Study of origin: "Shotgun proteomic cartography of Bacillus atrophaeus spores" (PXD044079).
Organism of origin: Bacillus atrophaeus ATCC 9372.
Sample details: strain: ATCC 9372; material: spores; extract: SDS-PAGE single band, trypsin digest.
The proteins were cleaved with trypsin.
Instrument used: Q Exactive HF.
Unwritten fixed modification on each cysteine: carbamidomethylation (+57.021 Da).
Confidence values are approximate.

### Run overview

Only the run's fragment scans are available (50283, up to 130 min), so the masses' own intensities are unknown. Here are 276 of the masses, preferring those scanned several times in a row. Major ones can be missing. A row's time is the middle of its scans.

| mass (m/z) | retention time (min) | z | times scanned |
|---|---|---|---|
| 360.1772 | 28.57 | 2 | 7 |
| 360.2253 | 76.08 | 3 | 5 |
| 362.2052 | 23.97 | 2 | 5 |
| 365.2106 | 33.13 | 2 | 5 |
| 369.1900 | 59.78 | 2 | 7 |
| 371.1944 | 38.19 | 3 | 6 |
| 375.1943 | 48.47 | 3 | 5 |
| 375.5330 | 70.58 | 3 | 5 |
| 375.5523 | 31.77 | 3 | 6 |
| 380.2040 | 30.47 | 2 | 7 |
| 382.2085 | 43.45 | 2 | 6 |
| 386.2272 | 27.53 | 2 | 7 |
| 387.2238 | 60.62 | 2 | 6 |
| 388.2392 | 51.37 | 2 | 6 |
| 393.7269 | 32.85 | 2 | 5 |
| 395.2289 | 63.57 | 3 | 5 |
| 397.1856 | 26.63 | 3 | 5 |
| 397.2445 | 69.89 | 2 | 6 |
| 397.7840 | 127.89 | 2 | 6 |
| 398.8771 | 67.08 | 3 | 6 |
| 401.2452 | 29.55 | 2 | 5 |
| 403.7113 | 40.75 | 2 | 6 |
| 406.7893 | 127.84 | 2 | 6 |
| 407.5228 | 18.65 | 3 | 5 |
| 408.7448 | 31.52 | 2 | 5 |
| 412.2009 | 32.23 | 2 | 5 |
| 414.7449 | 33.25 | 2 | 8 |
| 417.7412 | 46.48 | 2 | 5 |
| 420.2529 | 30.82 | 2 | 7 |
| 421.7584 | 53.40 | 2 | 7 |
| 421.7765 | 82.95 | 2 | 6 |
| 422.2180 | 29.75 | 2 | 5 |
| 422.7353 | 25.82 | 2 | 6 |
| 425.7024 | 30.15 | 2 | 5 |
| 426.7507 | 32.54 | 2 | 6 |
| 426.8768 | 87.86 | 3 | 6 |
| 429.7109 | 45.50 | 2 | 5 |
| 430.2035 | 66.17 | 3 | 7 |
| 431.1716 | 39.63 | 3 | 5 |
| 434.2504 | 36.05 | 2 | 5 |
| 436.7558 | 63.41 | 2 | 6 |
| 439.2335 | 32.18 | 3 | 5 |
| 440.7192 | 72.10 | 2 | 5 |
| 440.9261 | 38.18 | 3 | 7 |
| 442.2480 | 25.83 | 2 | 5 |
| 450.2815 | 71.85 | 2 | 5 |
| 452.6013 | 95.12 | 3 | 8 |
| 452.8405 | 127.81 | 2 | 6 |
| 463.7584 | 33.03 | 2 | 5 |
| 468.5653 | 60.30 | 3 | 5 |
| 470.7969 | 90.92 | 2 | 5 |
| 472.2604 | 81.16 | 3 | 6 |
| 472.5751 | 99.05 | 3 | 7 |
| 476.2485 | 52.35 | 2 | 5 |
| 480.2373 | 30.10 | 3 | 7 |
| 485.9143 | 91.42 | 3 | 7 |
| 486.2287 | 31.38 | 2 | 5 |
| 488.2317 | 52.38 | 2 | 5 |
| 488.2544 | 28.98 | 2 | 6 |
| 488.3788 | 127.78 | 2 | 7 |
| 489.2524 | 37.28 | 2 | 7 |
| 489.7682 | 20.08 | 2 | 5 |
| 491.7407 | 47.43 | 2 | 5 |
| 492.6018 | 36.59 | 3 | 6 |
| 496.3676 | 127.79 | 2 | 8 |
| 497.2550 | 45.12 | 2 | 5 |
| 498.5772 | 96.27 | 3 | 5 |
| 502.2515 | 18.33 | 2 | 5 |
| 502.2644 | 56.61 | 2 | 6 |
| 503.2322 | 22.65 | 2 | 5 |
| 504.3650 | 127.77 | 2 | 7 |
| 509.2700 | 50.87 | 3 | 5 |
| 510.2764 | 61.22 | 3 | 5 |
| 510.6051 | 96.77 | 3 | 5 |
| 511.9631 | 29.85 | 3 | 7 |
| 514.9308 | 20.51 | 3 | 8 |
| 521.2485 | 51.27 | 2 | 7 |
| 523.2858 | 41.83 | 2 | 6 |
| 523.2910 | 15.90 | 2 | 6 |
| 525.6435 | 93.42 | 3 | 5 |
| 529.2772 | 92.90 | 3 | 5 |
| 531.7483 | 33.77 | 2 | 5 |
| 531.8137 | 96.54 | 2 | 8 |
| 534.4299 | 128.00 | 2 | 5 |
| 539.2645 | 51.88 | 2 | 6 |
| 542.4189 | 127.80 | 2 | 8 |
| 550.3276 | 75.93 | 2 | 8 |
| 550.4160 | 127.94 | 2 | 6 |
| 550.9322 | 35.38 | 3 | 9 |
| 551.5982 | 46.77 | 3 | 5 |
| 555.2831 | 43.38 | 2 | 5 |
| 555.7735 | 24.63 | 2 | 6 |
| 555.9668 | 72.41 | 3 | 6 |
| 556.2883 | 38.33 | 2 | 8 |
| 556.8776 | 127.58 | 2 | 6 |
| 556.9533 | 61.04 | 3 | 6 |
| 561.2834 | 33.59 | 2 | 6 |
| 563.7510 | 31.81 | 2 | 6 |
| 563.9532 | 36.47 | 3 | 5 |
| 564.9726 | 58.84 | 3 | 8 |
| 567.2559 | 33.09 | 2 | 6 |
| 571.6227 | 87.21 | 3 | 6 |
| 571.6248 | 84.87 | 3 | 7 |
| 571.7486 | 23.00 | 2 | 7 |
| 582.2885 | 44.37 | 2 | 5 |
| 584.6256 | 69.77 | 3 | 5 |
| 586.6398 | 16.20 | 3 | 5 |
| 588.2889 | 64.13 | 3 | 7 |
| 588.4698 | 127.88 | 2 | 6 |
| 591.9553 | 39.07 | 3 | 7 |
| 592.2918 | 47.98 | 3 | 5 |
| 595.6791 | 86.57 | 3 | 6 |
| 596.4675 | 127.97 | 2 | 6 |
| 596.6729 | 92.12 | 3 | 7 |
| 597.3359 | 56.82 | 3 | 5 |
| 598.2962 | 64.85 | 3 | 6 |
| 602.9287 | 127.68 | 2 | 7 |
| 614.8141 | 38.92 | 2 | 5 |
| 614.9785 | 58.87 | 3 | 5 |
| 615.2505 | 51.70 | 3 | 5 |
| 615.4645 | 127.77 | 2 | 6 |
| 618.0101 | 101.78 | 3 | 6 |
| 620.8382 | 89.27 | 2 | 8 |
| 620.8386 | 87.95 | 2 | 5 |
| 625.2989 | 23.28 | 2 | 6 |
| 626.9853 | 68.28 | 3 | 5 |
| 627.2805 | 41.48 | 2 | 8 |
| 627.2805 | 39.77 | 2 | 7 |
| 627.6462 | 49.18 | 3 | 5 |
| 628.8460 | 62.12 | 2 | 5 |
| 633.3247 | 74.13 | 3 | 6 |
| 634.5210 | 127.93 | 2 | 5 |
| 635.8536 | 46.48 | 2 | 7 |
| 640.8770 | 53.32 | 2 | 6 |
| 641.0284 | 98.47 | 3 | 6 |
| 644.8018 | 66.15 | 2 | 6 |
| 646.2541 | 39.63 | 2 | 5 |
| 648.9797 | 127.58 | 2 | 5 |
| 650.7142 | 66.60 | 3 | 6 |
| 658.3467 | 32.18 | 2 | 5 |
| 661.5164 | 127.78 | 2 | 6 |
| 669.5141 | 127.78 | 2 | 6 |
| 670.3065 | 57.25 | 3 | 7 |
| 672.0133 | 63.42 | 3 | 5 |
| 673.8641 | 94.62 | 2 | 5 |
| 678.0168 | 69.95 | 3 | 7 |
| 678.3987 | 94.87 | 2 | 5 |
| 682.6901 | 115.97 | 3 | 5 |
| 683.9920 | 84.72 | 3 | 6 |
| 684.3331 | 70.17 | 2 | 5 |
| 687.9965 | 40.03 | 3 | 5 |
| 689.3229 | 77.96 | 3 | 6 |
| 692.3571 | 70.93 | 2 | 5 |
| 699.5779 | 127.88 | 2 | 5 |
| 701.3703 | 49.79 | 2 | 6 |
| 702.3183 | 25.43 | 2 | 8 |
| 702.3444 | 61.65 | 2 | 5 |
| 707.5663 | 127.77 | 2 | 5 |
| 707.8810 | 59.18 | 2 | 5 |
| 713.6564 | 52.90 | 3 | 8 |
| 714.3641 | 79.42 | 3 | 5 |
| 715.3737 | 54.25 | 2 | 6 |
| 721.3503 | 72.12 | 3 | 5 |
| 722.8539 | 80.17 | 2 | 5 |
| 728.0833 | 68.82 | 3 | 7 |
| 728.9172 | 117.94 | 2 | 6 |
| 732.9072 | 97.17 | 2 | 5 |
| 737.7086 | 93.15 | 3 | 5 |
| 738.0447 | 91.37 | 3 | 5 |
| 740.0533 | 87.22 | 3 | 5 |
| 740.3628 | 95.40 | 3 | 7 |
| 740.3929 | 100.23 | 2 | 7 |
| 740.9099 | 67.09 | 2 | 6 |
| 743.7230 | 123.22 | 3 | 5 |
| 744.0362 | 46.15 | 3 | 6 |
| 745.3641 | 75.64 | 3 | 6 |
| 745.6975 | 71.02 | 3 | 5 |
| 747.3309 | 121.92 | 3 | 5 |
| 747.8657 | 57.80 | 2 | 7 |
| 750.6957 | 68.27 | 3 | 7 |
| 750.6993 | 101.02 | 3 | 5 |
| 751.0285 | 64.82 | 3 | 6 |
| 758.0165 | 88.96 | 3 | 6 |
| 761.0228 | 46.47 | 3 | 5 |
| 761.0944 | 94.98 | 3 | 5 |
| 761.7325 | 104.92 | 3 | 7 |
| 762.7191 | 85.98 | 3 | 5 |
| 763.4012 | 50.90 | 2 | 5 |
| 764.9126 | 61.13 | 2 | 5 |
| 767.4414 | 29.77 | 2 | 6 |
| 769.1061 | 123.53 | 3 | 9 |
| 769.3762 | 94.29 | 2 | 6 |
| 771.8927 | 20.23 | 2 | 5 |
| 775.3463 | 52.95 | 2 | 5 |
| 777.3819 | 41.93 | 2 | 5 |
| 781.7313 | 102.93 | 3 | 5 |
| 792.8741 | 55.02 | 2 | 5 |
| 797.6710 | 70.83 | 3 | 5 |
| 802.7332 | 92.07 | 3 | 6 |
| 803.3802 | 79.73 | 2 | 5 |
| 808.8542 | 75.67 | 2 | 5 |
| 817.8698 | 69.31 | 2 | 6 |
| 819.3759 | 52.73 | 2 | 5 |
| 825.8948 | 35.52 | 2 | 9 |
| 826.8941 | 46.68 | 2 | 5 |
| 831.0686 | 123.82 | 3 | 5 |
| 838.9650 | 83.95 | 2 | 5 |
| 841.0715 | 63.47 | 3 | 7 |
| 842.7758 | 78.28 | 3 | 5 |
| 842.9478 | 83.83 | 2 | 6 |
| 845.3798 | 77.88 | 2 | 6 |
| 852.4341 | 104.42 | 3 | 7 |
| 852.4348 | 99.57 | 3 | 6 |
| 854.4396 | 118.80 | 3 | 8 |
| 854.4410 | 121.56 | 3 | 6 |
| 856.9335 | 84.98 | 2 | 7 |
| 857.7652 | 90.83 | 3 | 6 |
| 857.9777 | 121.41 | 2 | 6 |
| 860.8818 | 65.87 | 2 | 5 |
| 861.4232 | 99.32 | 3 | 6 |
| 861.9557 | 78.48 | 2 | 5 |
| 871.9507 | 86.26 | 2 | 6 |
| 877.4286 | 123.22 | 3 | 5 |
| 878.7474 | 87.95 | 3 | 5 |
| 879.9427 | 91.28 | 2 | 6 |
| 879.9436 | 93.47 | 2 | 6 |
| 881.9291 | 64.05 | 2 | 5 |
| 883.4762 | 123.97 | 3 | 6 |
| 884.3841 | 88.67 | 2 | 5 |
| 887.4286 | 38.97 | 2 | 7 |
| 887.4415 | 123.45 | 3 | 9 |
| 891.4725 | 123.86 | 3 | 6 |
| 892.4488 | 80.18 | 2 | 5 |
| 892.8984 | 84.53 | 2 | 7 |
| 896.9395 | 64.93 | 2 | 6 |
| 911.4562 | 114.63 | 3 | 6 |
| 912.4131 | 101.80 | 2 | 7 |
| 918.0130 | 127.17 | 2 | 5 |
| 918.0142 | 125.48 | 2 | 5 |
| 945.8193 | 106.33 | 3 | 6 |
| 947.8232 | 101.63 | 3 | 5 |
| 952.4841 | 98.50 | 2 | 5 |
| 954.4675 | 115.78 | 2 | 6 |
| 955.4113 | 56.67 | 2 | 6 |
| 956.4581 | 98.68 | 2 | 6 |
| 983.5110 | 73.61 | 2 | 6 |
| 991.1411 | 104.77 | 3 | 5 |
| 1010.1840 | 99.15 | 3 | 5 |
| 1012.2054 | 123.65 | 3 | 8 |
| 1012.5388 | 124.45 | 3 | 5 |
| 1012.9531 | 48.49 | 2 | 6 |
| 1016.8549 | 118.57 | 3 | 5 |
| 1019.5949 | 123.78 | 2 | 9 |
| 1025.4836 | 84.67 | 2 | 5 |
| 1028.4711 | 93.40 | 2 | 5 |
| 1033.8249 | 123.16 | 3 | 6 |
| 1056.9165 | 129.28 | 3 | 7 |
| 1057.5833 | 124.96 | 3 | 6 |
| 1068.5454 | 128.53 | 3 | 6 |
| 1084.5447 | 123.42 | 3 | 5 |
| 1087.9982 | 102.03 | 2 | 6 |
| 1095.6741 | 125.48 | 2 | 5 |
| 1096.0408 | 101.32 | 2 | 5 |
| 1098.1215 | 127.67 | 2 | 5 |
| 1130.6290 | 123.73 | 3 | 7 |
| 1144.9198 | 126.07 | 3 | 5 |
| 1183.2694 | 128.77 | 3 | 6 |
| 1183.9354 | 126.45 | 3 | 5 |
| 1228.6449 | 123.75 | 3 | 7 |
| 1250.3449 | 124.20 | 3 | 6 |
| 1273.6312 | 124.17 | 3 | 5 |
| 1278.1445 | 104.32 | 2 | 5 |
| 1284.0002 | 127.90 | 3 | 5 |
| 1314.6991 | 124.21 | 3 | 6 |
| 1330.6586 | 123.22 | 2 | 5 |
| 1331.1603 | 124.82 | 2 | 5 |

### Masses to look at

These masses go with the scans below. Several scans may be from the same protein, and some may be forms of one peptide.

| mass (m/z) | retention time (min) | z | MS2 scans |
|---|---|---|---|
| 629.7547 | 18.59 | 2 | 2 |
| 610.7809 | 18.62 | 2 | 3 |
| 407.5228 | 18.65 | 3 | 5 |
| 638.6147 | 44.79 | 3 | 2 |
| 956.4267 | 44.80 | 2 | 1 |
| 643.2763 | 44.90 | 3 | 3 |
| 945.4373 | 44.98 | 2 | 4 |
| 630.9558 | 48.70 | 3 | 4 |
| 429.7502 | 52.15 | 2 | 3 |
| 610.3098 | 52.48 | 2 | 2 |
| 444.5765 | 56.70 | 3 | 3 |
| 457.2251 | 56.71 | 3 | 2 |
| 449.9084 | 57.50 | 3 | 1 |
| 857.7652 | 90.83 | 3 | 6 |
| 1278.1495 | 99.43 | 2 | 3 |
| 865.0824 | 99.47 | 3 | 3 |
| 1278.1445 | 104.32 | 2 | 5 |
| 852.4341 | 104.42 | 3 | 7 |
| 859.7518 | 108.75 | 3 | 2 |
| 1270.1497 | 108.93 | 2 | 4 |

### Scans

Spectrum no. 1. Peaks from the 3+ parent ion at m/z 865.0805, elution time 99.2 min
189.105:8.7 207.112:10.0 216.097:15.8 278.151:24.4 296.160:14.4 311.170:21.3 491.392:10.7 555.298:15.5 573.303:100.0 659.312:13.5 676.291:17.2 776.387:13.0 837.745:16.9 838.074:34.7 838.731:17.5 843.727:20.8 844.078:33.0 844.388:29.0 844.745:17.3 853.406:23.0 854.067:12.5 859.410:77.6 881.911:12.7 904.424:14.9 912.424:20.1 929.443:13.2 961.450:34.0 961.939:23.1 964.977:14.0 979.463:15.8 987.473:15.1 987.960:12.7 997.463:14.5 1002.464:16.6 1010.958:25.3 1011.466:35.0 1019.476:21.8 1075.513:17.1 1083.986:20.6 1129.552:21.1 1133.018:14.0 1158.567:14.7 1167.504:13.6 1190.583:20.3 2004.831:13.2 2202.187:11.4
Fragment annotation:
278.151: y2
573.303: y5
1129.552: y11
912.424: y17 2+
961.939: y18 2+
1133.018: y21 2+
216.097: b2
555.298: y5-H2O
311.170: b3-H2O
859.410: parent-NH3 3+
296.160: internal-PPT
Rank 1: QSIVENVTQGEQIPAM(+15.99)AAVPPTMK + a calcium ion in place of two protons (+37.947 Da) (site open)
Confidence: low

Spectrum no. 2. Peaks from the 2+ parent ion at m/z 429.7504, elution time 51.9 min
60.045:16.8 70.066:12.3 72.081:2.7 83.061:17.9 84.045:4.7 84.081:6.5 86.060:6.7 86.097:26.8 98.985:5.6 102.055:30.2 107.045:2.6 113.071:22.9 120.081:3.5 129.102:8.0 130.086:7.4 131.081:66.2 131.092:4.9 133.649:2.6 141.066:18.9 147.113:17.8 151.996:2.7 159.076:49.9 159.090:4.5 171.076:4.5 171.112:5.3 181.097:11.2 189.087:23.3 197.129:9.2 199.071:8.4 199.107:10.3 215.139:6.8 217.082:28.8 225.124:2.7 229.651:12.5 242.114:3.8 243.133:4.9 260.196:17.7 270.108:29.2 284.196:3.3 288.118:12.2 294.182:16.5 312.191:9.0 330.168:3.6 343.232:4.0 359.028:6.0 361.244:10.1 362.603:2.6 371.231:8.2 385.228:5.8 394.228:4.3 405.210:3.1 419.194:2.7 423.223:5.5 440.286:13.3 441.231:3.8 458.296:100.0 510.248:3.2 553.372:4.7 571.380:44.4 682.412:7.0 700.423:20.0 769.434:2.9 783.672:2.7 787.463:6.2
Fragment annotation:
147.113: y1
260.196: y2
361.244: y3
458.296: y4
229.651: y4 2+
571.380: y5
700.423: y6
787.463: y7
394.228: y7 2+
159.076: b2
288.118: b3
129.102: y1-H2O
130.086: y1-NH3
343.232: y3-H2O
440.286: y4-H2O
553.372: y5-H2O
682.412: y6-H2O
385.228: y7-H2O 2+
141.066: b2-H2O
270.108: b3-H2O
131.081: a2
171.112: internal-PT-CO
181.097: internal-PT-H2O
189.087: internal-SE-CO
197.129: internal-TI-H2O
199.071: internal-SE-H2O
199.107: internal-PT
215.139: internal-TI
217.082: internal-SE
225.124: internal-EL-H2O
243.133: internal-EL
294.182: internal-LPT-H2O
312.191: internal-LPT
330.168: internal-SEL
441.231: internal-ELPT
60.045: immonium S
70.066: immonium P
84.045: immonium E-H2O
84.081: immonium K-NH3
86.097: immonium L/I
102.055: immonium E
Rank 1: ASELPTIK
Confidence: very high

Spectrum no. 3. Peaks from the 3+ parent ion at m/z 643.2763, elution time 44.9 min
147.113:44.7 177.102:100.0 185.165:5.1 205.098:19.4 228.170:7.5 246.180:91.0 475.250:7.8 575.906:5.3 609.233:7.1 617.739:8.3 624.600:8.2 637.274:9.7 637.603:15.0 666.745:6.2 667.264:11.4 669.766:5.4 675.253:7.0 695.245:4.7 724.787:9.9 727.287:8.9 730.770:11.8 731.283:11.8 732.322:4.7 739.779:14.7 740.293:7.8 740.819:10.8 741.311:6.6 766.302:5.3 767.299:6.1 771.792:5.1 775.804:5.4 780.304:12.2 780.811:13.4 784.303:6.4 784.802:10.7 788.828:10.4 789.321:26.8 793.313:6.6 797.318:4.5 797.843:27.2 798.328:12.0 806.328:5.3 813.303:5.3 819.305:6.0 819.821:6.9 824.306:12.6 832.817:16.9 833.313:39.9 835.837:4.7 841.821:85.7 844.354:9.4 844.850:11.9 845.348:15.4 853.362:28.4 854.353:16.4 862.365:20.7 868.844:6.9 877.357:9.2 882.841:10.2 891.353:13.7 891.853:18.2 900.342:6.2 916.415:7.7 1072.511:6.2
Fragment annotation:
147.113: y1
246.180: y2
475.250: y4
797.843: y13 2+
205.098: b2
862.365: b8
727.287: b12 2+
784.303: b13 2+
841.821: b14 2+
891.353: b15 2+
228.170: y2-H2O
853.362: y14-H2O 2+
844.354: b8-H2O
845.348: b8-NH3
832.817: b14-H2O 2+
833.313: b14-NH3 2+
882.841: b15-NH3 2+
177.102: a2
637.274: parent-H2O 3+
637.603: parent-NH3 3+
784.802: b13 2+ isotope
891.853: b15 2+ isotope
Rank 1: GFEDNNKGYFKDNDVK, carrying a calcium ion in place of two protons (+37.947 Da) at an undetermined site
Confidence: low

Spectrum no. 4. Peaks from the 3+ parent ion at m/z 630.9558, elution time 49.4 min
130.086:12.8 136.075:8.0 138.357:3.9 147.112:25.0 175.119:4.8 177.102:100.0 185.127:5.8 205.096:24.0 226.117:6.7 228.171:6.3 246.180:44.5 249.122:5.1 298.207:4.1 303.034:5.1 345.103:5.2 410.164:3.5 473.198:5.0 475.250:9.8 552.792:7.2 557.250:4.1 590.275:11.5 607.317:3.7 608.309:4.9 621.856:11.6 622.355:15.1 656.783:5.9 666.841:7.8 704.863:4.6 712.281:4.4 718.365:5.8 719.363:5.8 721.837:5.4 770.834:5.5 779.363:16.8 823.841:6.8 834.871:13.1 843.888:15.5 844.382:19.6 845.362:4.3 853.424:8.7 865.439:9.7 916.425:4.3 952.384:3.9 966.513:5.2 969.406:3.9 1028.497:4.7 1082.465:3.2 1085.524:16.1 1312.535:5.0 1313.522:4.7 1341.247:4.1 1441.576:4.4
Fragment annotation:
147.112: y1
246.180: y2
475.250: y4
590.275: y5
718.365: y6
865.439: y7
1028.497: y8
1085.524: y9
607.317: y10 2+
779.363: y13 2+
843.888: y14 2+
205.096: b2
130.086: y1-NH3
228.171: y2-H2O
834.871: y14-H2O 2+
177.102: a2
345.103: internal-DNN(+0.98)
473.198: internal-DNN(+0.98)K
136.075: immonium Y
Rank 1: GFEDNN(+0.98)KGYFKDNDVK
Confidence: low
Competing matches: GFEDN(+0.98)NKGYFKDNDVK [low]

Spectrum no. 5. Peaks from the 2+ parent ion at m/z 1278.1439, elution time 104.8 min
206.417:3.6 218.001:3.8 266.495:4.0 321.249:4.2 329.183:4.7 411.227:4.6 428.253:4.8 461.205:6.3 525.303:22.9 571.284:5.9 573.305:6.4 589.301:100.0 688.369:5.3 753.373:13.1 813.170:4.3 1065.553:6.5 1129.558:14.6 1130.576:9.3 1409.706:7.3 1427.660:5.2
Fragment annotation:
589.301: y5
688.369: y6
1129.558: y11
329.183: b3
428.253: b4
525.303: y5-CH4SO
571.284: y5-H2O
411.227: b4-NH3
753.373: b7-NH3
1409.706: b13-NH3
Rank 1: QSIVENVTQGEQIPAMAAVPPTM(+15.99)K
Confidence: low

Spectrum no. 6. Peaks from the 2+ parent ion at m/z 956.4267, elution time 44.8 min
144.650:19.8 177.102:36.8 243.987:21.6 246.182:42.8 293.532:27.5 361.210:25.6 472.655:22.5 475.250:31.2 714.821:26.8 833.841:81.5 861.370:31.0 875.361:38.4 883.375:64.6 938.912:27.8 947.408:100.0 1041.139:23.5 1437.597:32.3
Fragment annotation:
246.182: y2
361.210: y3
475.250: y4
1437.597: b12
833.841: b14 2+
883.375: b15 2+
177.102: a2
947.408: parent-H2O 2+
Rank 1: GFEDNNKGYFKDNDVK plus a sodium ion in place of a proton (+21.982 Da), site not determined
Confidence: low

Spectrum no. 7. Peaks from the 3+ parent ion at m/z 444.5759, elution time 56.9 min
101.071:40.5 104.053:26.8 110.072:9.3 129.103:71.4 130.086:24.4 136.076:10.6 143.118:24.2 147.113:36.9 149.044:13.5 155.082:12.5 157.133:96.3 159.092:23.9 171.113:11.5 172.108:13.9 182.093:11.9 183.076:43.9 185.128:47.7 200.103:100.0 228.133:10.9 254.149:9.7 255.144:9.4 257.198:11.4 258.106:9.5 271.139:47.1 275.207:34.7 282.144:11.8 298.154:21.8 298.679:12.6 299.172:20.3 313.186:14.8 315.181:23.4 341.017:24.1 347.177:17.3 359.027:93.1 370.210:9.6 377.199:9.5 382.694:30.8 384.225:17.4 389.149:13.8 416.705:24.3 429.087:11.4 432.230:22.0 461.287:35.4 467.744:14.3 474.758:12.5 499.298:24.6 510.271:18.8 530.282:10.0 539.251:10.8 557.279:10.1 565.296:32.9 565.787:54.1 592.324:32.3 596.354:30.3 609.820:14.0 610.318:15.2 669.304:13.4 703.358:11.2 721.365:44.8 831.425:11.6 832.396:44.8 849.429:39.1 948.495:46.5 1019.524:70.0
Fragment annotation:
147.113: y1
275.207: y2
461.287: y3
592.324: y4
721.365: y5
849.429: y6
948.495: y7
474.758: y7 2+
1019.524: y8
510.271: y8 2+
609.820: y10 2+
185.128: b2
313.186: b3
384.225: b4
129.103: y1-H2O
130.086: y1-NH3
257.198: y2-H2O
703.358: y5-H2O
831.425: y6-H2O
832.396: y6-NH3
416.705: y6-NH3 2+
565.296: y9-H2O 2+
565.787: y9-NH3 2+
157.133: a2
143.118: internal-AV-CO
171.113: internal-AV
172.108: internal-AQ-CO
200.103: internal-AQ
228.133: internal-VQ
258.106: internal-QE
271.139: internal-AQA
299.172: internal-QAV
315.181: internal-WK
370.210: internal-AQAV
389.149: internal-QEM
101.071: immonium Q
104.053: immonium M
159.092: immonium W
610.318: y10 2+ isotope
Rank 1: IAQAVQEMWKK
Confidence: very high

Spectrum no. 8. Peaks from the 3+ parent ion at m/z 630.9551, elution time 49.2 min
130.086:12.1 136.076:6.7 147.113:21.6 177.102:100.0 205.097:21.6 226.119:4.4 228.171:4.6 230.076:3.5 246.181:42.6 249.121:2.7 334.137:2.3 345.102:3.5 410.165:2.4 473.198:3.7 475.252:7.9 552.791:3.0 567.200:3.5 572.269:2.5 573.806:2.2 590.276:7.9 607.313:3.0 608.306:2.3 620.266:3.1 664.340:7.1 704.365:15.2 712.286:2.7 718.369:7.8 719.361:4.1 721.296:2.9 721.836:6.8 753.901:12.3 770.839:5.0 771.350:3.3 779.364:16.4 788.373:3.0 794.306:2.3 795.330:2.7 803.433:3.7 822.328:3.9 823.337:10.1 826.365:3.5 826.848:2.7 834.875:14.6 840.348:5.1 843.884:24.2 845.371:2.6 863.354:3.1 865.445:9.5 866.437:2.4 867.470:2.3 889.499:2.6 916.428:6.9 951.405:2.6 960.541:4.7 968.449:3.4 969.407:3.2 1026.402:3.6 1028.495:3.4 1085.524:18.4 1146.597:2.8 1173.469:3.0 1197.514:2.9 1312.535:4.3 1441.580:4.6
Fragment annotation:
147.113: y1
246.181: y2
475.252: y4
590.276: y5
718.369: y6
865.445: y7
1028.495: y8
1085.524: y9
607.313: y10 2+
664.340: y11 2+
721.836: y12 2+
779.364: y13 2+
843.884: y14 2+
205.097: b2
334.137: b3
863.354: b8
1026.402: b9
1173.469: b10
823.337: b14 2+
130.086: y1-NH3
228.171: y2-H2O
572.269: y5-H2O
770.839: y13-NH3 2+
834.875: y14-H2O 2+
177.102: a2
230.076: internal-N(+0.98)N
345.102: internal-DN(+0.98)N
473.198: internal-DN(+0.98)NK
136.076: immonium Y
Rank 1: GFEDN(+0.98)NKGYFKDNDVK
Confidence: high
Competing matches: GFEDNN(+0.98)KGYFKDNDVK [very low]

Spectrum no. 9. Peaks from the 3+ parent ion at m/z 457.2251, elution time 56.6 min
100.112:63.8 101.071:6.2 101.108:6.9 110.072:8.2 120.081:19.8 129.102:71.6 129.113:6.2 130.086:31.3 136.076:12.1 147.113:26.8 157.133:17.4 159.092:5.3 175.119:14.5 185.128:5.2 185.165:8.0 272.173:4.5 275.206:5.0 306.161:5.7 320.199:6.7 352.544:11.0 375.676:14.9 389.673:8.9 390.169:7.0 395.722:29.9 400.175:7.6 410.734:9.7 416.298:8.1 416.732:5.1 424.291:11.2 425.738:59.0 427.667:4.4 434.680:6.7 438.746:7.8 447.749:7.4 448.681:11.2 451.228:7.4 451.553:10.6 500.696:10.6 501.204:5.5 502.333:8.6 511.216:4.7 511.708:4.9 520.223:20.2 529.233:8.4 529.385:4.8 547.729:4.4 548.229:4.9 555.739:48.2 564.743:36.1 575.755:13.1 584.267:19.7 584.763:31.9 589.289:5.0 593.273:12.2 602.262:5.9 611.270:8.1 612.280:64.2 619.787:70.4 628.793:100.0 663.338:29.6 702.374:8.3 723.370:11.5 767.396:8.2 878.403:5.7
Fragment annotation:
147.113: y1
275.206: y2
593.273: y9 2+
628.793: y10 2+
185.128: b2
612.280: b10 2+
129.102: y1-H2O
130.086: y1-NH3
584.267: y9-H2O 2+
584.763: y9-NH3 2+
619.787: y10-H2O 2+
157.133: a2
451.553: parent-NH3 3+
101.071: immonium Q
101.108: immonium K
159.092: immonium W
Rank 1: IAQAVQEMWKK + a calcium ion in place of two protons (+37.947 Da) (site open)
Confidence: very low

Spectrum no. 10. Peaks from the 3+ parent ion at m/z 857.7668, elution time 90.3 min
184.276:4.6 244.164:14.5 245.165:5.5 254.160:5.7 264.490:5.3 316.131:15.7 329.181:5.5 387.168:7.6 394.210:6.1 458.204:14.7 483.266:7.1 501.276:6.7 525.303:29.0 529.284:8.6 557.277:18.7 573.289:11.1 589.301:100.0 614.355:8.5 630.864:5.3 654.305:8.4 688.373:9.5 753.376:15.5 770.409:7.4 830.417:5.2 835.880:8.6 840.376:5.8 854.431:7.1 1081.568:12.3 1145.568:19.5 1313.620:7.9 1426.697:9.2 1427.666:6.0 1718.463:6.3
Fragment annotation:
589.301: y5
688.373: y6
1145.568: y11
573.289: y11 2+
329.181: b3
770.409: b7
1313.620: b12
1426.697: b13
525.303: y5-CH4SO
1081.568: y11-CH4SO
654.305: b6-NH3
753.376: b7-NH3
854.431: b8-NH3
316.131: internal-PAM(+15.99)
387.168: internal-PAM(+15.99)A
458.204: internal-PAM(+15.99)AA
557.277: internal-PAM(+15.99)AAV
Rank 1: QSIVENVTQGEQIPAM(+15.99)AAVPPTM(+15.99)K
Confidence: high

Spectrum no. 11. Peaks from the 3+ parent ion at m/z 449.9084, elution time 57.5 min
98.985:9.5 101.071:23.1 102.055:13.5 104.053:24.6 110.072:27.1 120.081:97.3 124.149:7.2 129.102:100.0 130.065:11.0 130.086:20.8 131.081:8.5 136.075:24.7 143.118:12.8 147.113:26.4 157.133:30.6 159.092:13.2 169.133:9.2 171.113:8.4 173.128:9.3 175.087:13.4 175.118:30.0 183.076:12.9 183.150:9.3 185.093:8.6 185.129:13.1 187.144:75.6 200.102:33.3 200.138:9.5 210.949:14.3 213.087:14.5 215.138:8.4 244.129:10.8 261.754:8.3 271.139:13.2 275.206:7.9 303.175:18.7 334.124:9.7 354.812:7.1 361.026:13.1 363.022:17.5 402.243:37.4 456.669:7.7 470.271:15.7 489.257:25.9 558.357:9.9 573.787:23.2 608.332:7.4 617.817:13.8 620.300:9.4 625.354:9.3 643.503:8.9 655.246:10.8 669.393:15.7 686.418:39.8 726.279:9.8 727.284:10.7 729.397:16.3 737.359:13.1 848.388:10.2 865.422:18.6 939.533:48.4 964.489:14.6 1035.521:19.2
Compared with scan 7, the neutral mass is about 16.00 Da heavier. Shared peaks include that scan's b2, y1 and y2. Shifted by that mass: scan 7's y4 to 608.332, y5 to 737.359, y6 to 865.422, y7 to 964.489, y8 to 1035.521.
Fragment annotation:
147.113: y1
275.206: y2
608.332: y4
737.359: y5
865.422: y6
964.489: y7
1035.521: y8
617.817: y10 2+
185.129: b2
129.102: y1-H2O
130.086: y1-NH3
848.388: y6-NH3
573.787: y9-NH3 2+
157.133: a2
271.139: internal-AQA
101.071: immonium Q
102.055: immonium E
104.053: immonium M
159.092: immonium W
Rank 1: IAQAVQEM(+15.99)WKK
Confidence: very high

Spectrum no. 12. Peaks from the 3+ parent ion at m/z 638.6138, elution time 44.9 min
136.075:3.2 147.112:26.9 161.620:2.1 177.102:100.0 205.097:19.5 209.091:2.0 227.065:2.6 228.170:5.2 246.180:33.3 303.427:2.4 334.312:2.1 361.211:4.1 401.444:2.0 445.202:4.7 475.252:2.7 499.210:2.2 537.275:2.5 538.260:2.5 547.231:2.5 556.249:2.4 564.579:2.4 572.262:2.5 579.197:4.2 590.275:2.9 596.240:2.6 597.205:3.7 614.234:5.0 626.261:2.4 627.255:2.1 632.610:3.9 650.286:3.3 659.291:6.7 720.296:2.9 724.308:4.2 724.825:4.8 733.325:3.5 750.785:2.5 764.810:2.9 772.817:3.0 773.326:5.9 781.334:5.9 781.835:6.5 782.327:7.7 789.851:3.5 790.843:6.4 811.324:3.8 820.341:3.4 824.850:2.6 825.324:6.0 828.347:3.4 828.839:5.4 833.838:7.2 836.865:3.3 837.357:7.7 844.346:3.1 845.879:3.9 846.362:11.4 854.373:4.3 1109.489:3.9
Relative to scan 8, this peptide measures about 22.98 Da heavier. The peaks in common include that scan's b2, y1, y2 and y4. Moved by the same mass, divided by the ion's charge: scan 8's y12 2+ to 733.325, y13 2+ to 790.843.
Fragment annotation:
147.112: y1
246.180: y2
361.211: y3
475.252: y4
614.234: y5
445.202: y7 2+
1109.489: y9
733.325: y12 2+
790.843: y13 2+
205.097: b2
720.296: b12 2+
228.170: y2-H2O
597.205: y5-NH3
724.308: y6-H2O
724.825: y12-NH3 2+
781.835: y13-H2O 2+
782.327: y13-NH3 2+
846.362: y14-H2O 2+
844.346: b8-H2O
177.102: a2
632.610: parent-H2O 3+
136.075: immonium Y
Rank 1: GFEDNNKGYFKDNDVK with an aluminium ion in place of three protons (+23.958 Da); the site is not settled
Confidence: high

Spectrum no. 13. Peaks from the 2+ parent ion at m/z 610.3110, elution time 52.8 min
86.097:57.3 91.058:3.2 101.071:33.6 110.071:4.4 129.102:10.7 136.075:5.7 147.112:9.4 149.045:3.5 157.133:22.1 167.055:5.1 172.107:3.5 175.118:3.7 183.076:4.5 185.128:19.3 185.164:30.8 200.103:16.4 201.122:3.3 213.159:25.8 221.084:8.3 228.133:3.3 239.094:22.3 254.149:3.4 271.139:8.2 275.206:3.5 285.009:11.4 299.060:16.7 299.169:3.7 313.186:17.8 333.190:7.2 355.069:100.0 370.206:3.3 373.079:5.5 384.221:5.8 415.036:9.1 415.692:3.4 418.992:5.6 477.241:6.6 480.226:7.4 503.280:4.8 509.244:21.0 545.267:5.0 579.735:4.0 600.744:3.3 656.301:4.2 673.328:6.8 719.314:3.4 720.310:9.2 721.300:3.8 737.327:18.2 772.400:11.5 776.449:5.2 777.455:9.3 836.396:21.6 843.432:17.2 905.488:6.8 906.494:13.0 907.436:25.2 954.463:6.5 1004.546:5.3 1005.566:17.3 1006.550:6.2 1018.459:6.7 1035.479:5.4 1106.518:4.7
Compared with scan 11, this peptide measures about 128.10 Da lighter. Shared peaks include scan 11's b2 and y1. Shifted by that mass: that scan's y4 to 480.226 (y3 here), y6 to 737.327 (y5 here), y7 to 836.396 (y6 here), y8 to 907.436 (y7 here).
Fragment annotation:
147.112: y1
333.190: y2
480.226: y3
737.327: y5
836.396: y6
907.436: y7
1035.479: y8
1106.518: y9
185.128: b2
313.186: b3
384.221: b4
129.102: y1-H2O
545.267: y4-CH4SO
673.328: y5-CH4SO
719.314: y5-H2O
772.400: y6-CH4SO
843.432: y7-CH4SO
1018.459: y8-NH3
509.244: y8-H2O 2+
157.133: a2
271.139: internal-AQA
299.169: internal-QAV
370.206: internal-AQAV
86.097: immonium L/I
101.071: immonium Q
Rank 1: IAQAVQEM(+15.99)WK
Confidence: very high

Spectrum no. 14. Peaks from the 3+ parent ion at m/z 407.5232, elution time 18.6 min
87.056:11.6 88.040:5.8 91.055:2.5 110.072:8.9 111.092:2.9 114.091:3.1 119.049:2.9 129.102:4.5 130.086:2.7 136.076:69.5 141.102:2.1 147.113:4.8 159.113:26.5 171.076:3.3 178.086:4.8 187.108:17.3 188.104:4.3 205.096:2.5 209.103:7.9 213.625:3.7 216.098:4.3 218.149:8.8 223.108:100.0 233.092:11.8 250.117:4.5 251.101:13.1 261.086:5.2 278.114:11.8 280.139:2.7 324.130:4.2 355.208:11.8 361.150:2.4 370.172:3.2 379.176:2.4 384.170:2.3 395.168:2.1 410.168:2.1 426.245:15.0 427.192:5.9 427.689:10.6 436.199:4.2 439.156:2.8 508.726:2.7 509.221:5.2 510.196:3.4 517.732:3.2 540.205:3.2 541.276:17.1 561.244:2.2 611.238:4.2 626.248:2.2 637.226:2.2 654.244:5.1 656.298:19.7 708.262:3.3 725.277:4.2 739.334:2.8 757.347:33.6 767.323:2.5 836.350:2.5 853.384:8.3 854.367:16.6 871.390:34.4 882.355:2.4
Fragment annotation:
147.113: y1
218.149: y2
355.208: y3
426.245: y4
213.625: y4 2+
541.276: y5
656.298: y6
757.347: y7
379.176: y7 2+
871.390: y8
436.199: y8 2+
517.732: y9 2+
561.244: y10 2+
187.108: b2
129.102: y1-H2O
130.086: y1-NH3
739.334: y7-H2O
370.172: y7-H2O 2+
853.384: y8-H2O
854.367: y8-NH3
427.192: y8-H2O 2+
427.689: y8-NH3 2+
508.726: y9-H2O 2+
509.221: y9-NH3 2+
159.113: a2
188.104: internal-NT-CO
209.103: internal-AH
216.098: internal-NT
223.108: internal-SY-CO
233.092: internal-SY-H2O
250.117: internal-YN-CO
251.101: internal-SY
278.114: internal-YN
280.139: internal-AHA
324.130: internal-DAH
395.168: internal-DAHA
439.156: internal-DDAH
87.056: immonium N
88.040: immonium D
110.072: immonium H
136.076: immonium Y
Rank 1: VSYNTDDAHAK
Confidence: very high

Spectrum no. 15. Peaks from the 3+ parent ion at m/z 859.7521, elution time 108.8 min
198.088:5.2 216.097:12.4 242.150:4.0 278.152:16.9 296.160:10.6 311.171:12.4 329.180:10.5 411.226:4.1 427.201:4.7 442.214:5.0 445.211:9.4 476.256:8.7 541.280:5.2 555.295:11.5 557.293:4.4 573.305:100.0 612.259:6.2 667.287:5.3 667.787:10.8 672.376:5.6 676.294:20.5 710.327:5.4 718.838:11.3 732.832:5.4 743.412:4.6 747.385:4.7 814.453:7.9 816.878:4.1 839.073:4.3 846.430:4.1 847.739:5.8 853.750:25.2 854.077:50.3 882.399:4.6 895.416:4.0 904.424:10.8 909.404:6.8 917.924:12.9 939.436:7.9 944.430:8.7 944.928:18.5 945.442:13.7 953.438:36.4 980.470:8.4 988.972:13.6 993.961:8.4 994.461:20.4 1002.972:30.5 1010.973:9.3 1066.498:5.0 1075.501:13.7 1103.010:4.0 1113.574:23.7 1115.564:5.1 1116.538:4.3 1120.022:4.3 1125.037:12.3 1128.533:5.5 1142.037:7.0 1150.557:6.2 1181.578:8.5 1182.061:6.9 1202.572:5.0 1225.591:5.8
Fragment annotation:
278.152: y2
476.256: y4
573.305: y5
672.376: y6
743.412: y7
814.453: y8
1113.574: y11
904.424: y17 2+
1010.973: y19 2+
1075.501: y20 2+
1125.037: y21 2+
1181.578: y22 2+
216.097: b2
329.180: b3
557.293: b5
555.295: y5-H2O
895.416: y17-H2O 2+
945.442: y18-NH3 2+
1066.498: y20-H2O 2+
198.088: b2-H2O
311.171: b3-H2O
411.226: b4-NH3
853.750: parent-H2O 3+
854.077: parent-NH3 3+
242.150: internal-QI
296.160: internal-PPT
427.201: internal-PPTM
442.214: internal-PAMAA
541.280: internal-PAMAAV
Rank 1: QSIVENVTQGEQIPAMAAVPPTMK, carrying a calcium ion in place of two protons (+37.947 Da) at an undetermined site
Confidence: high

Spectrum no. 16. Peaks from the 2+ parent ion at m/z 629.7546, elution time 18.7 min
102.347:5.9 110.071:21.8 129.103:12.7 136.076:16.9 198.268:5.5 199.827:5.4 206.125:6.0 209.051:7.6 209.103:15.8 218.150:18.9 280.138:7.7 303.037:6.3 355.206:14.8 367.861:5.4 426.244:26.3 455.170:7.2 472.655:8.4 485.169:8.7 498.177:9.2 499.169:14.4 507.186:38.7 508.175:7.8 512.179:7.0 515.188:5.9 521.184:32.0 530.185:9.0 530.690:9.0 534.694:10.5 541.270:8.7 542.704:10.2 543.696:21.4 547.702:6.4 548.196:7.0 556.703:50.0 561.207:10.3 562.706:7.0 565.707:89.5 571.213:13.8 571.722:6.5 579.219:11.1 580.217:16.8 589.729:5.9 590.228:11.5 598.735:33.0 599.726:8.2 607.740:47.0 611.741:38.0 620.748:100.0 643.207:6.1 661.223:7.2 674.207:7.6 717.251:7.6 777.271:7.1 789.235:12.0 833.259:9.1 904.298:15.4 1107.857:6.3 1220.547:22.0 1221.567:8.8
Against scan 14, the neutral mass is about 37.95 Da heavier. The peaks in common include scan 14's y2, y3 and y4. Shifted by that mass, divided by the ion's charge: that scan's y5 to 579.219, y8 2+ to 455.170, y10 2+ to 580.217.
Fragment annotation:
218.150: y2
355.206: y3
426.244: y4
579.219: y5
455.170: y8 2+
580.217: y10 2+
833.259: b7
904.298: b8
521.184: b9 2+
556.703: b10 2+
129.103: y1-H2O
561.207: y5-H2O
777.271: y7-H2O
571.213: y10-H2O 2+
512.179: b9-H2O 2+
547.702: b10-H2O 2+
620.748: parent-H2O 2+
209.103: internal-AH
280.138: internal-AHA
110.071: immonium H
136.076: immonium Y
Rank 1: VSYNTDDAHAK with a calcium ion in place of two protons (+37.947 Da) (unlocalised)
Confidence: high

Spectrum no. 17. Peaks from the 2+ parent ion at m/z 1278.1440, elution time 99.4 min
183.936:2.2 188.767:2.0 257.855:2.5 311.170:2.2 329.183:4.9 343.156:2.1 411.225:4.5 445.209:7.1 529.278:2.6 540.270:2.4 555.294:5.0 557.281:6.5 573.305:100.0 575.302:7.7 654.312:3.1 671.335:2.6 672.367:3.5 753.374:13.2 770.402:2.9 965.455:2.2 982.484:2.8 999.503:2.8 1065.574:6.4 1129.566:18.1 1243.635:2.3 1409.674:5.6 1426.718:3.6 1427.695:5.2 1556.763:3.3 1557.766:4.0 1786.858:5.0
Compared with scan 10, the neutral mass is about 16.01 Da lighter. The peaks in common include scan 10's b3, b7 and b13. Shifted by that mass: scan 10's y5 to 573.305, y6 to 672.367, y11 to 1129.566.
Fragment annotation:
573.305: y5
672.367: y6
1129.566: y11
1556.763: y15
329.183: b3
671.335: b6
770.402: b7
999.503: b9
1426.718: b13
555.294: y5-H2O
1065.574: y11-CH4SO
311.170: b3-H2O
411.225: b4-NH3
540.270: b5-NH3
654.312: b6-NH3
753.374: b7-NH3
982.484: b9-NH3
1409.674: b13-NH3
1557.766: y15 isotope
Rank 1: QSIVENVTQGEQIPAM(+15.99)AAVPPTMK
Confidence: high

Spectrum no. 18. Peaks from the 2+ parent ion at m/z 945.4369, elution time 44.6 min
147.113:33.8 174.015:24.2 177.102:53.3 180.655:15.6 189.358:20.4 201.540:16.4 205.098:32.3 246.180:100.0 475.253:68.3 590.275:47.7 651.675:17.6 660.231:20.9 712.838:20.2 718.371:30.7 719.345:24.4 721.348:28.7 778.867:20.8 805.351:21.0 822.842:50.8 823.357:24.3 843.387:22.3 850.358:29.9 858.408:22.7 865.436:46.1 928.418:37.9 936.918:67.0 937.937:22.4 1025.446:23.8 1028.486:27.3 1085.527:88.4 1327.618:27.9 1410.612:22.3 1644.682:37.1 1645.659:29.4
Against scan 8, the neutral mass is about 0.98 Da lighter. Shared peaks include that scan's y1, y2, y4, y5, y6, y7, y8 and y9. Shifted by that mass, divided by the ion's charge: that scan's b14 2+ to 822.842, y12 2+ to 721.348, y13 2+ to 778.867, y14 2+ to 843.387.
Fragment annotation:
147.113: y1
246.180: y2
475.253: y4
590.275: y5
718.371: y6
865.436: y7
1028.486: y8
1085.527: y9
721.348: y12 2+
778.867: y13 2+
843.387: y14 2+
205.098: b2
805.351: b7
1025.446: b9
1644.682: b14
822.842: b14 2+
712.838: y12-NH3 2+
660.231: b6-NH3
177.102: a2
936.918: parent-NH3 2+
Rank 1: GFEDNNKGYFKDNDVK
Confidence: very high

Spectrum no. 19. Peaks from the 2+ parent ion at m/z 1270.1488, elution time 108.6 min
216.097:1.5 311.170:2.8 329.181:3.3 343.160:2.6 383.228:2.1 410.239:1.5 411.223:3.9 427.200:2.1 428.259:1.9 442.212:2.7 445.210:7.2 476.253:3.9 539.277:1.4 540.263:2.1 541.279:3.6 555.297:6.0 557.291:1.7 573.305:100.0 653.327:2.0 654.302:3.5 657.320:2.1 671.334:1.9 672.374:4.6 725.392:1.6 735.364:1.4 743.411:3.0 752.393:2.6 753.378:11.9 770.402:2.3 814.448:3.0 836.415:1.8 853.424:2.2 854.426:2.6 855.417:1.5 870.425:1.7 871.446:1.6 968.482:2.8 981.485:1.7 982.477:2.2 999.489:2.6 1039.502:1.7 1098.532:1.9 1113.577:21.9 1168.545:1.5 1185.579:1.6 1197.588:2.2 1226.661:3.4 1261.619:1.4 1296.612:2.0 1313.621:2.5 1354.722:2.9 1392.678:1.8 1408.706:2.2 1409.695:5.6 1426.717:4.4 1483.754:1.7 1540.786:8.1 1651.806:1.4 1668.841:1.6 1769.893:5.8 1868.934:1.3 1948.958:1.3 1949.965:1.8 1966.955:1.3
Against scan 17, this peptide measures about 15.99 Da lighter. Recurring here: scan 17's b3, b6, b7, b13, y5 and y6. Moved by the same mass: that scan's y11 to 1113.577, y15 to 1540.786.
Fragment annotation:
476.253: y4
573.305: y5
672.374: y6
743.411: y7
814.448: y8
1113.577: y11
1226.661: y12
1354.722: y13
1483.754: y14
1540.786: y15
1668.841: y16
1769.893: y17
216.097: b2
329.181: b3
557.291: b5
671.334: b6
770.402: b7
871.446: b8
1185.579: b11
1313.621: b12
1426.717: b13
555.297: y5-H2O
999.489: y10-NH3
1651.806: y16-NH3
311.170: b3-H2O
410.239: b4-H2O
411.223: b4-NH3
539.277: b5-H2O
540.263: b5-NH3
653.327: b6-H2O
654.302: b6-NH3
752.393: b7-H2O
753.378: b7-NH3
854.426: b8-NH3
982.477: b9-NH3
1039.502: b10-NH3
1168.545: b11-NH3
1296.612: b12-NH3
1408.706: b13-H2O
1409.695: b13-NH3
1949.965: b19-NH3
343.160: internal-VEN
427.200: internal-PPTM
442.212: internal-PAMAA
541.279: internal-PAMAAV
Rank 1: QSIVENVTQGEQIPAMAAVPPTMK
Confidence: very high

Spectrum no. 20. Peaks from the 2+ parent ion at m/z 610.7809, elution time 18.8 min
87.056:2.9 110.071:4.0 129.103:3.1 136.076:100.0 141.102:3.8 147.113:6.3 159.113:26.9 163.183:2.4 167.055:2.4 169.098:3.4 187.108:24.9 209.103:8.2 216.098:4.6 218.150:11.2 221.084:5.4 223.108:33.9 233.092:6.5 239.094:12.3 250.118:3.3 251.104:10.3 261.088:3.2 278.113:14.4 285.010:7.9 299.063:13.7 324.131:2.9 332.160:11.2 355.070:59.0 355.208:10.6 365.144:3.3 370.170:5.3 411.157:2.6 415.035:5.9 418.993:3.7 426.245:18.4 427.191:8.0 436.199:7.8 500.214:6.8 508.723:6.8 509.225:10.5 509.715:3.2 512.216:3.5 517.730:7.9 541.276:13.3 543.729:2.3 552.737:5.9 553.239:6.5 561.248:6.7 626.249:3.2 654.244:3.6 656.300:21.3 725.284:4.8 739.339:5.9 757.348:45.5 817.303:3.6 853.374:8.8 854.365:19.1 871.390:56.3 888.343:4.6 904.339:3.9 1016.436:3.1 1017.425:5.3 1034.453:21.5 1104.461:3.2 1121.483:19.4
The same neutral mass as scan 14, in a different charge state and at about the same time. The peaks in common include that scan's y4, y5, y6, y7, y8, y8 2+, y9 2+ and y10 2+.
Fragment annotation:
147.113: y1
218.150: y2
355.208: y3
426.245: y4
541.276: y5
656.300: y6
757.348: y7
871.390: y8
436.199: y8 2+
1034.453: y9
517.730: y9 2+
1121.483: y10
561.248: y10 2+
187.108: b2
129.103: y1-H2O
739.339: y7-H2O
370.170: y7-H2O 2+
853.374: y8-H2O
854.365: y8-NH3
427.191: y8-H2O 2+
1016.436: y9-H2O
1017.425: y9-NH3
508.723: y9-H2O 2+
1104.461: y10-NH3
552.737: y10-NH3 2+
169.098: b2-H2O
332.160: b3-H2O
159.113: a2
209.103: internal-AH
216.098: internal-NT
223.108: internal-SY-CO
233.092: internal-SY-H2O
250.118: internal-YN-CO
251.104: internal-SY
278.113: internal-YN
324.131: internal-DAH
365.144: internal-SYN
87.056: immonium N
110.071: immonium H
136.076: immonium Y
553.239: y10-NH3 2+ isotope
Rank 1: VSYNTDDAHAK
Confidence: very high

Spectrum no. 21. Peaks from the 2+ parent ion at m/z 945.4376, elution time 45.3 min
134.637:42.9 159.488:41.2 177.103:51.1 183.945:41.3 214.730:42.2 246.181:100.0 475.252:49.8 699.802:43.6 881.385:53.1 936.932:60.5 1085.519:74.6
Same precursor as scan 18. Recurring here: that scan's y2, y4 and y9.
Fragment annotation:
246.181: y2
475.252: y4
1085.519: y9
699.802: b12-NH3 2+
177.103: a2
936.932: parent-NH3 2+
Rank 1: GFEDNNKGYFKDNDVK
Confidence: low

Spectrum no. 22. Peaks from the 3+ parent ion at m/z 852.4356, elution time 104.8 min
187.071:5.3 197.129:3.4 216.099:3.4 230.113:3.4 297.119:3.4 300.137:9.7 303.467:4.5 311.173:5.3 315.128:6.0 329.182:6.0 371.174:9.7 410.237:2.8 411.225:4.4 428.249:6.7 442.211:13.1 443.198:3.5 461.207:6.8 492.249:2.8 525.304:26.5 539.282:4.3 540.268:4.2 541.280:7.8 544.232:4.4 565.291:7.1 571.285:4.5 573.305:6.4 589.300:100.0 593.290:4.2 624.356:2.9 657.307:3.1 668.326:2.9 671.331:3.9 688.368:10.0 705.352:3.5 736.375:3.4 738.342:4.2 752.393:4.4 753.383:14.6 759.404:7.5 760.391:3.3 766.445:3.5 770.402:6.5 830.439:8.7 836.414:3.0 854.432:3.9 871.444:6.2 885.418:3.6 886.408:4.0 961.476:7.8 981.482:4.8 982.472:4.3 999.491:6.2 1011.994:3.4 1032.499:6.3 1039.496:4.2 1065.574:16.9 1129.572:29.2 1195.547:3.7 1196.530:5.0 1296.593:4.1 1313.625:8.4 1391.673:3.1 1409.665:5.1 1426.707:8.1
The same neutral mass as scan 17, at another charge, but 5 min later. A modification may sit on another residue here, which would move the fragments between the two sites. Shared peaks include that scan's b3, b6, b7, b9, b13 and y11.
Fragment annotation:
492.249: y4
589.300: y5
688.368: y6
759.404: y7
830.439: y8
961.476: y9
1129.572: y11
565.291: y11 2+
216.099: b2
329.182: b3
428.249: b4
671.331: b6
770.402: b7
871.444: b8
999.491: b9
1313.625: b12
1426.707: b13
525.304: y5-CH4SO
571.285: y5-H2O
766.445: y8-CH4SO
1065.574: y11-CH4SO
311.173: b3-H2O
410.237: b4-H2O
411.225: b4-NH3
539.282: b5-H2O
540.268: b5-NH3
752.393: b7-H2O
753.383: b7-NH3
854.432: b8-NH3
981.482: b9-H2O
982.472: b9-NH3
1039.496: b10-NH3
1296.593: b12-NH3
1409.665: b13-NH3
187.071: internal-GE
197.129: internal-VP
230.113: internal-TQ
297.119: internal-QGE-H2O
300.137: internal-PAM
315.128: internal-QGE
371.174: internal-PAMA
442.211: internal-PAMAA
443.198: internal-PPTM(+15.99)
541.280: internal-PAMAAV
Rank 1: QSIVENVTQGEQIPAMAAVPPTM(+15.99)K
Confidence: very high

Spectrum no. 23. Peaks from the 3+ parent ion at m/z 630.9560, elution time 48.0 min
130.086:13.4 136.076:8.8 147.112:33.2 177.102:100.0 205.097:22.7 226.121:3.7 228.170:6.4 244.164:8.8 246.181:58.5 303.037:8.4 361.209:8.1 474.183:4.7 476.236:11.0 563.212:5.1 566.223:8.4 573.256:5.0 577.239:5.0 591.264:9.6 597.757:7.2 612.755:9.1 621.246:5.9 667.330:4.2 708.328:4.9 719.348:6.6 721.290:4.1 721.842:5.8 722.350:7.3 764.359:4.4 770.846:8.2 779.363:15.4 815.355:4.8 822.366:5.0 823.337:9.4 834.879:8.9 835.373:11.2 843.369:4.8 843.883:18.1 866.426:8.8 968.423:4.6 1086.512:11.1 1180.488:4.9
Same precursor as scan 8. A modification may sit on another residue here, which would move the fragments between the two sites. Shared peaks include scan 8's b2, b14 2+, y1, y2, y12 2+, y13 2+ and y14 2+.
Fragment annotation:
147.112: y1
246.181: y2
361.209: y3
476.236: y4
591.264: y5
719.348: y6
866.426: y7
1086.512: y9
721.842: y12 2+
779.363: y13 2+
843.883: y14 2+
205.097: b2
563.212: b5
823.337: b14 2+
130.086: y1-NH3
228.170: y2-H2O
573.256: y5-H2O
770.846: y13-NH3 2+
834.879: y14-H2O 2+
835.373: y14-NH3 2+
177.102: a2
474.183: internal-KDN(+0.98)D
136.076: immonium Y
722.350: y12 2+ isotope
Rank 1: GFEDNNKGYFKDN(+0.98)DVK
Confidence: very high

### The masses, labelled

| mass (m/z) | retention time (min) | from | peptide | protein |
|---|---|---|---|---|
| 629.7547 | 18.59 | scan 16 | VSYNTDDAHAK plus a calcium ion in place of two protons (+37.947 Da), site not determined | Oligopeptide ABC transporter (Binding lipoprotein) (A0ABM5LUU7) |
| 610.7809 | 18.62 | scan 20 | VSYNTDDAHAK | Oligopeptide ABC transporter (Binding lipoprotein) (A0ABM5LUU7) |
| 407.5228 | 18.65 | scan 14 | VSYNTDDAHAK | Oligopeptide ABC transporter (Binding lipoprotein) (A0ABM5LUU7) |
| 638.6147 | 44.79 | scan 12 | GFEDNNKGYFKDNDVK with an aluminium ion in place of three protons (+23.958 Da); the site is not settled | Oligopeptide ABC transporter (Binding lipoprotein) (A0ABM5LUU7) |
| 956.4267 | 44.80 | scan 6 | GFEDNNKGYFKDNDVK plus a sodium ion in place of a proton (+21.982 Da), site not determined (only a guess) | Oligopeptide ABC transporter (Binding lipoprotein) (A0ABM5LUU7), if the peptide is right |
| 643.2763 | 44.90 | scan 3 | GFEDNNKGYFKDNDVK with a calcium ion in place of two protons (+37.947 Da); the site is not settled (only a guess) | Oligopeptide ABC transporter (Binding lipoprotein) (A0ABM5LUU7), if the peptide is right |
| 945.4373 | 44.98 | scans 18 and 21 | GFEDNNKGYFKDNDVK | Oligopeptide ABC transporter (Binding lipoprotein) (A0ABM5LUU7) |
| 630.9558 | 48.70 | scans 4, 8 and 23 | GFEDNNKGYFKDN(+0.98)DVK | Oligopeptide ABC transporter (Binding lipoprotein) (A0ABM5LUU7) |
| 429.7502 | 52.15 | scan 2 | ASELPTIK | Oligopeptide ABC transporter (Binding lipoprotein) (A0ABM5LUU7) |
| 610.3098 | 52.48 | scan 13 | IAQAVQEM(+15.99)WK | Oligopeptide ABC transporter (Binding lipoprotein) (A0ABM5LUU7) |
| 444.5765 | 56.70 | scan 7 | IAQAVQEMWKK | Oligopeptide ABC transporter (Binding lipoprotein) (A0ABM5LUU7) |
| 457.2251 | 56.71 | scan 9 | IAQAVQEMWKK with a calcium ion in place of two protons (+37.947 Da) (unlocalised) (only a guess) | Oligopeptide ABC transporter (Binding lipoprotein) (A0ABM5LUU7), if the peptide is right |
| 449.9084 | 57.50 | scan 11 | IAQAVQEM(+15.99)WKK | Oligopeptide ABC transporter (Binding lipoprotein) (A0ABM5LUU7) |
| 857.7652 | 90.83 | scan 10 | QSIVENVTQGEQIPAM(+15.99)AAVPPTM(+15.99)K | Oligopeptide ABC transporter (Binding lipoprotein) (A0ABM5LUU7) |
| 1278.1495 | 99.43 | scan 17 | QSIVENVTQGEQIPAM(+15.99)AAVPPTMK | Oligopeptide ABC transporter (Binding lipoprotein) (A0ABM5LUU7) |
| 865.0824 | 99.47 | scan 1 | QSIVENVTQGEQIPAM(+15.99)AAVPPTMK and a calcium ion in place of two protons (+37.947 Da), position not fixed by the fragments (only a guess) | Oligopeptide ABC transporter (Binding lipoprotein) (A0ABM5LUU7), if the peptide is right |
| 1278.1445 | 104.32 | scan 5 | QSIVENVTQGEQIPAMAAVPPTM(+15.99)K (uncertain) | Oligopeptide ABC transporter (Binding lipoprotein) (A0ABM5LUU7), if the peptide is right |
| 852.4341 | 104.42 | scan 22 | QSIVENVTQGEQIPAMAAVPPTM(+15.99)K | Oligopeptide ABC transporter (Binding lipoprotein) (A0ABM5LUU7) |
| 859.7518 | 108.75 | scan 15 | QSIVENVTQGEQIPAMAAVPPTMK with a calcium ion in place of two protons (+37.947 Da); the site is not settled | Oligopeptide ABC transporter (Binding lipoprotein) (A0ABM5LUU7) |
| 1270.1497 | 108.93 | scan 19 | QSIVENVTQGEQIPAMAAVPPTMK | Oligopeptide ABC transporter (Binding lipoprotein) (A0ABM5LUU7) |

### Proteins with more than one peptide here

- Scans 2, 4, 7, 8, 10, 11, 12, 13, 14, 15, 16, 17, 18, 19, 20, 22 and 23: 6 peptides of Oligopeptide ABC transporter (Binding lipoprotein) (BATR1942_03350, A0ABM5LUU7). These scans cover residues 328-367 and 385-414 of its 545 residues. Scans 1, 3, 5, 6, 9 and 21 may belong here too.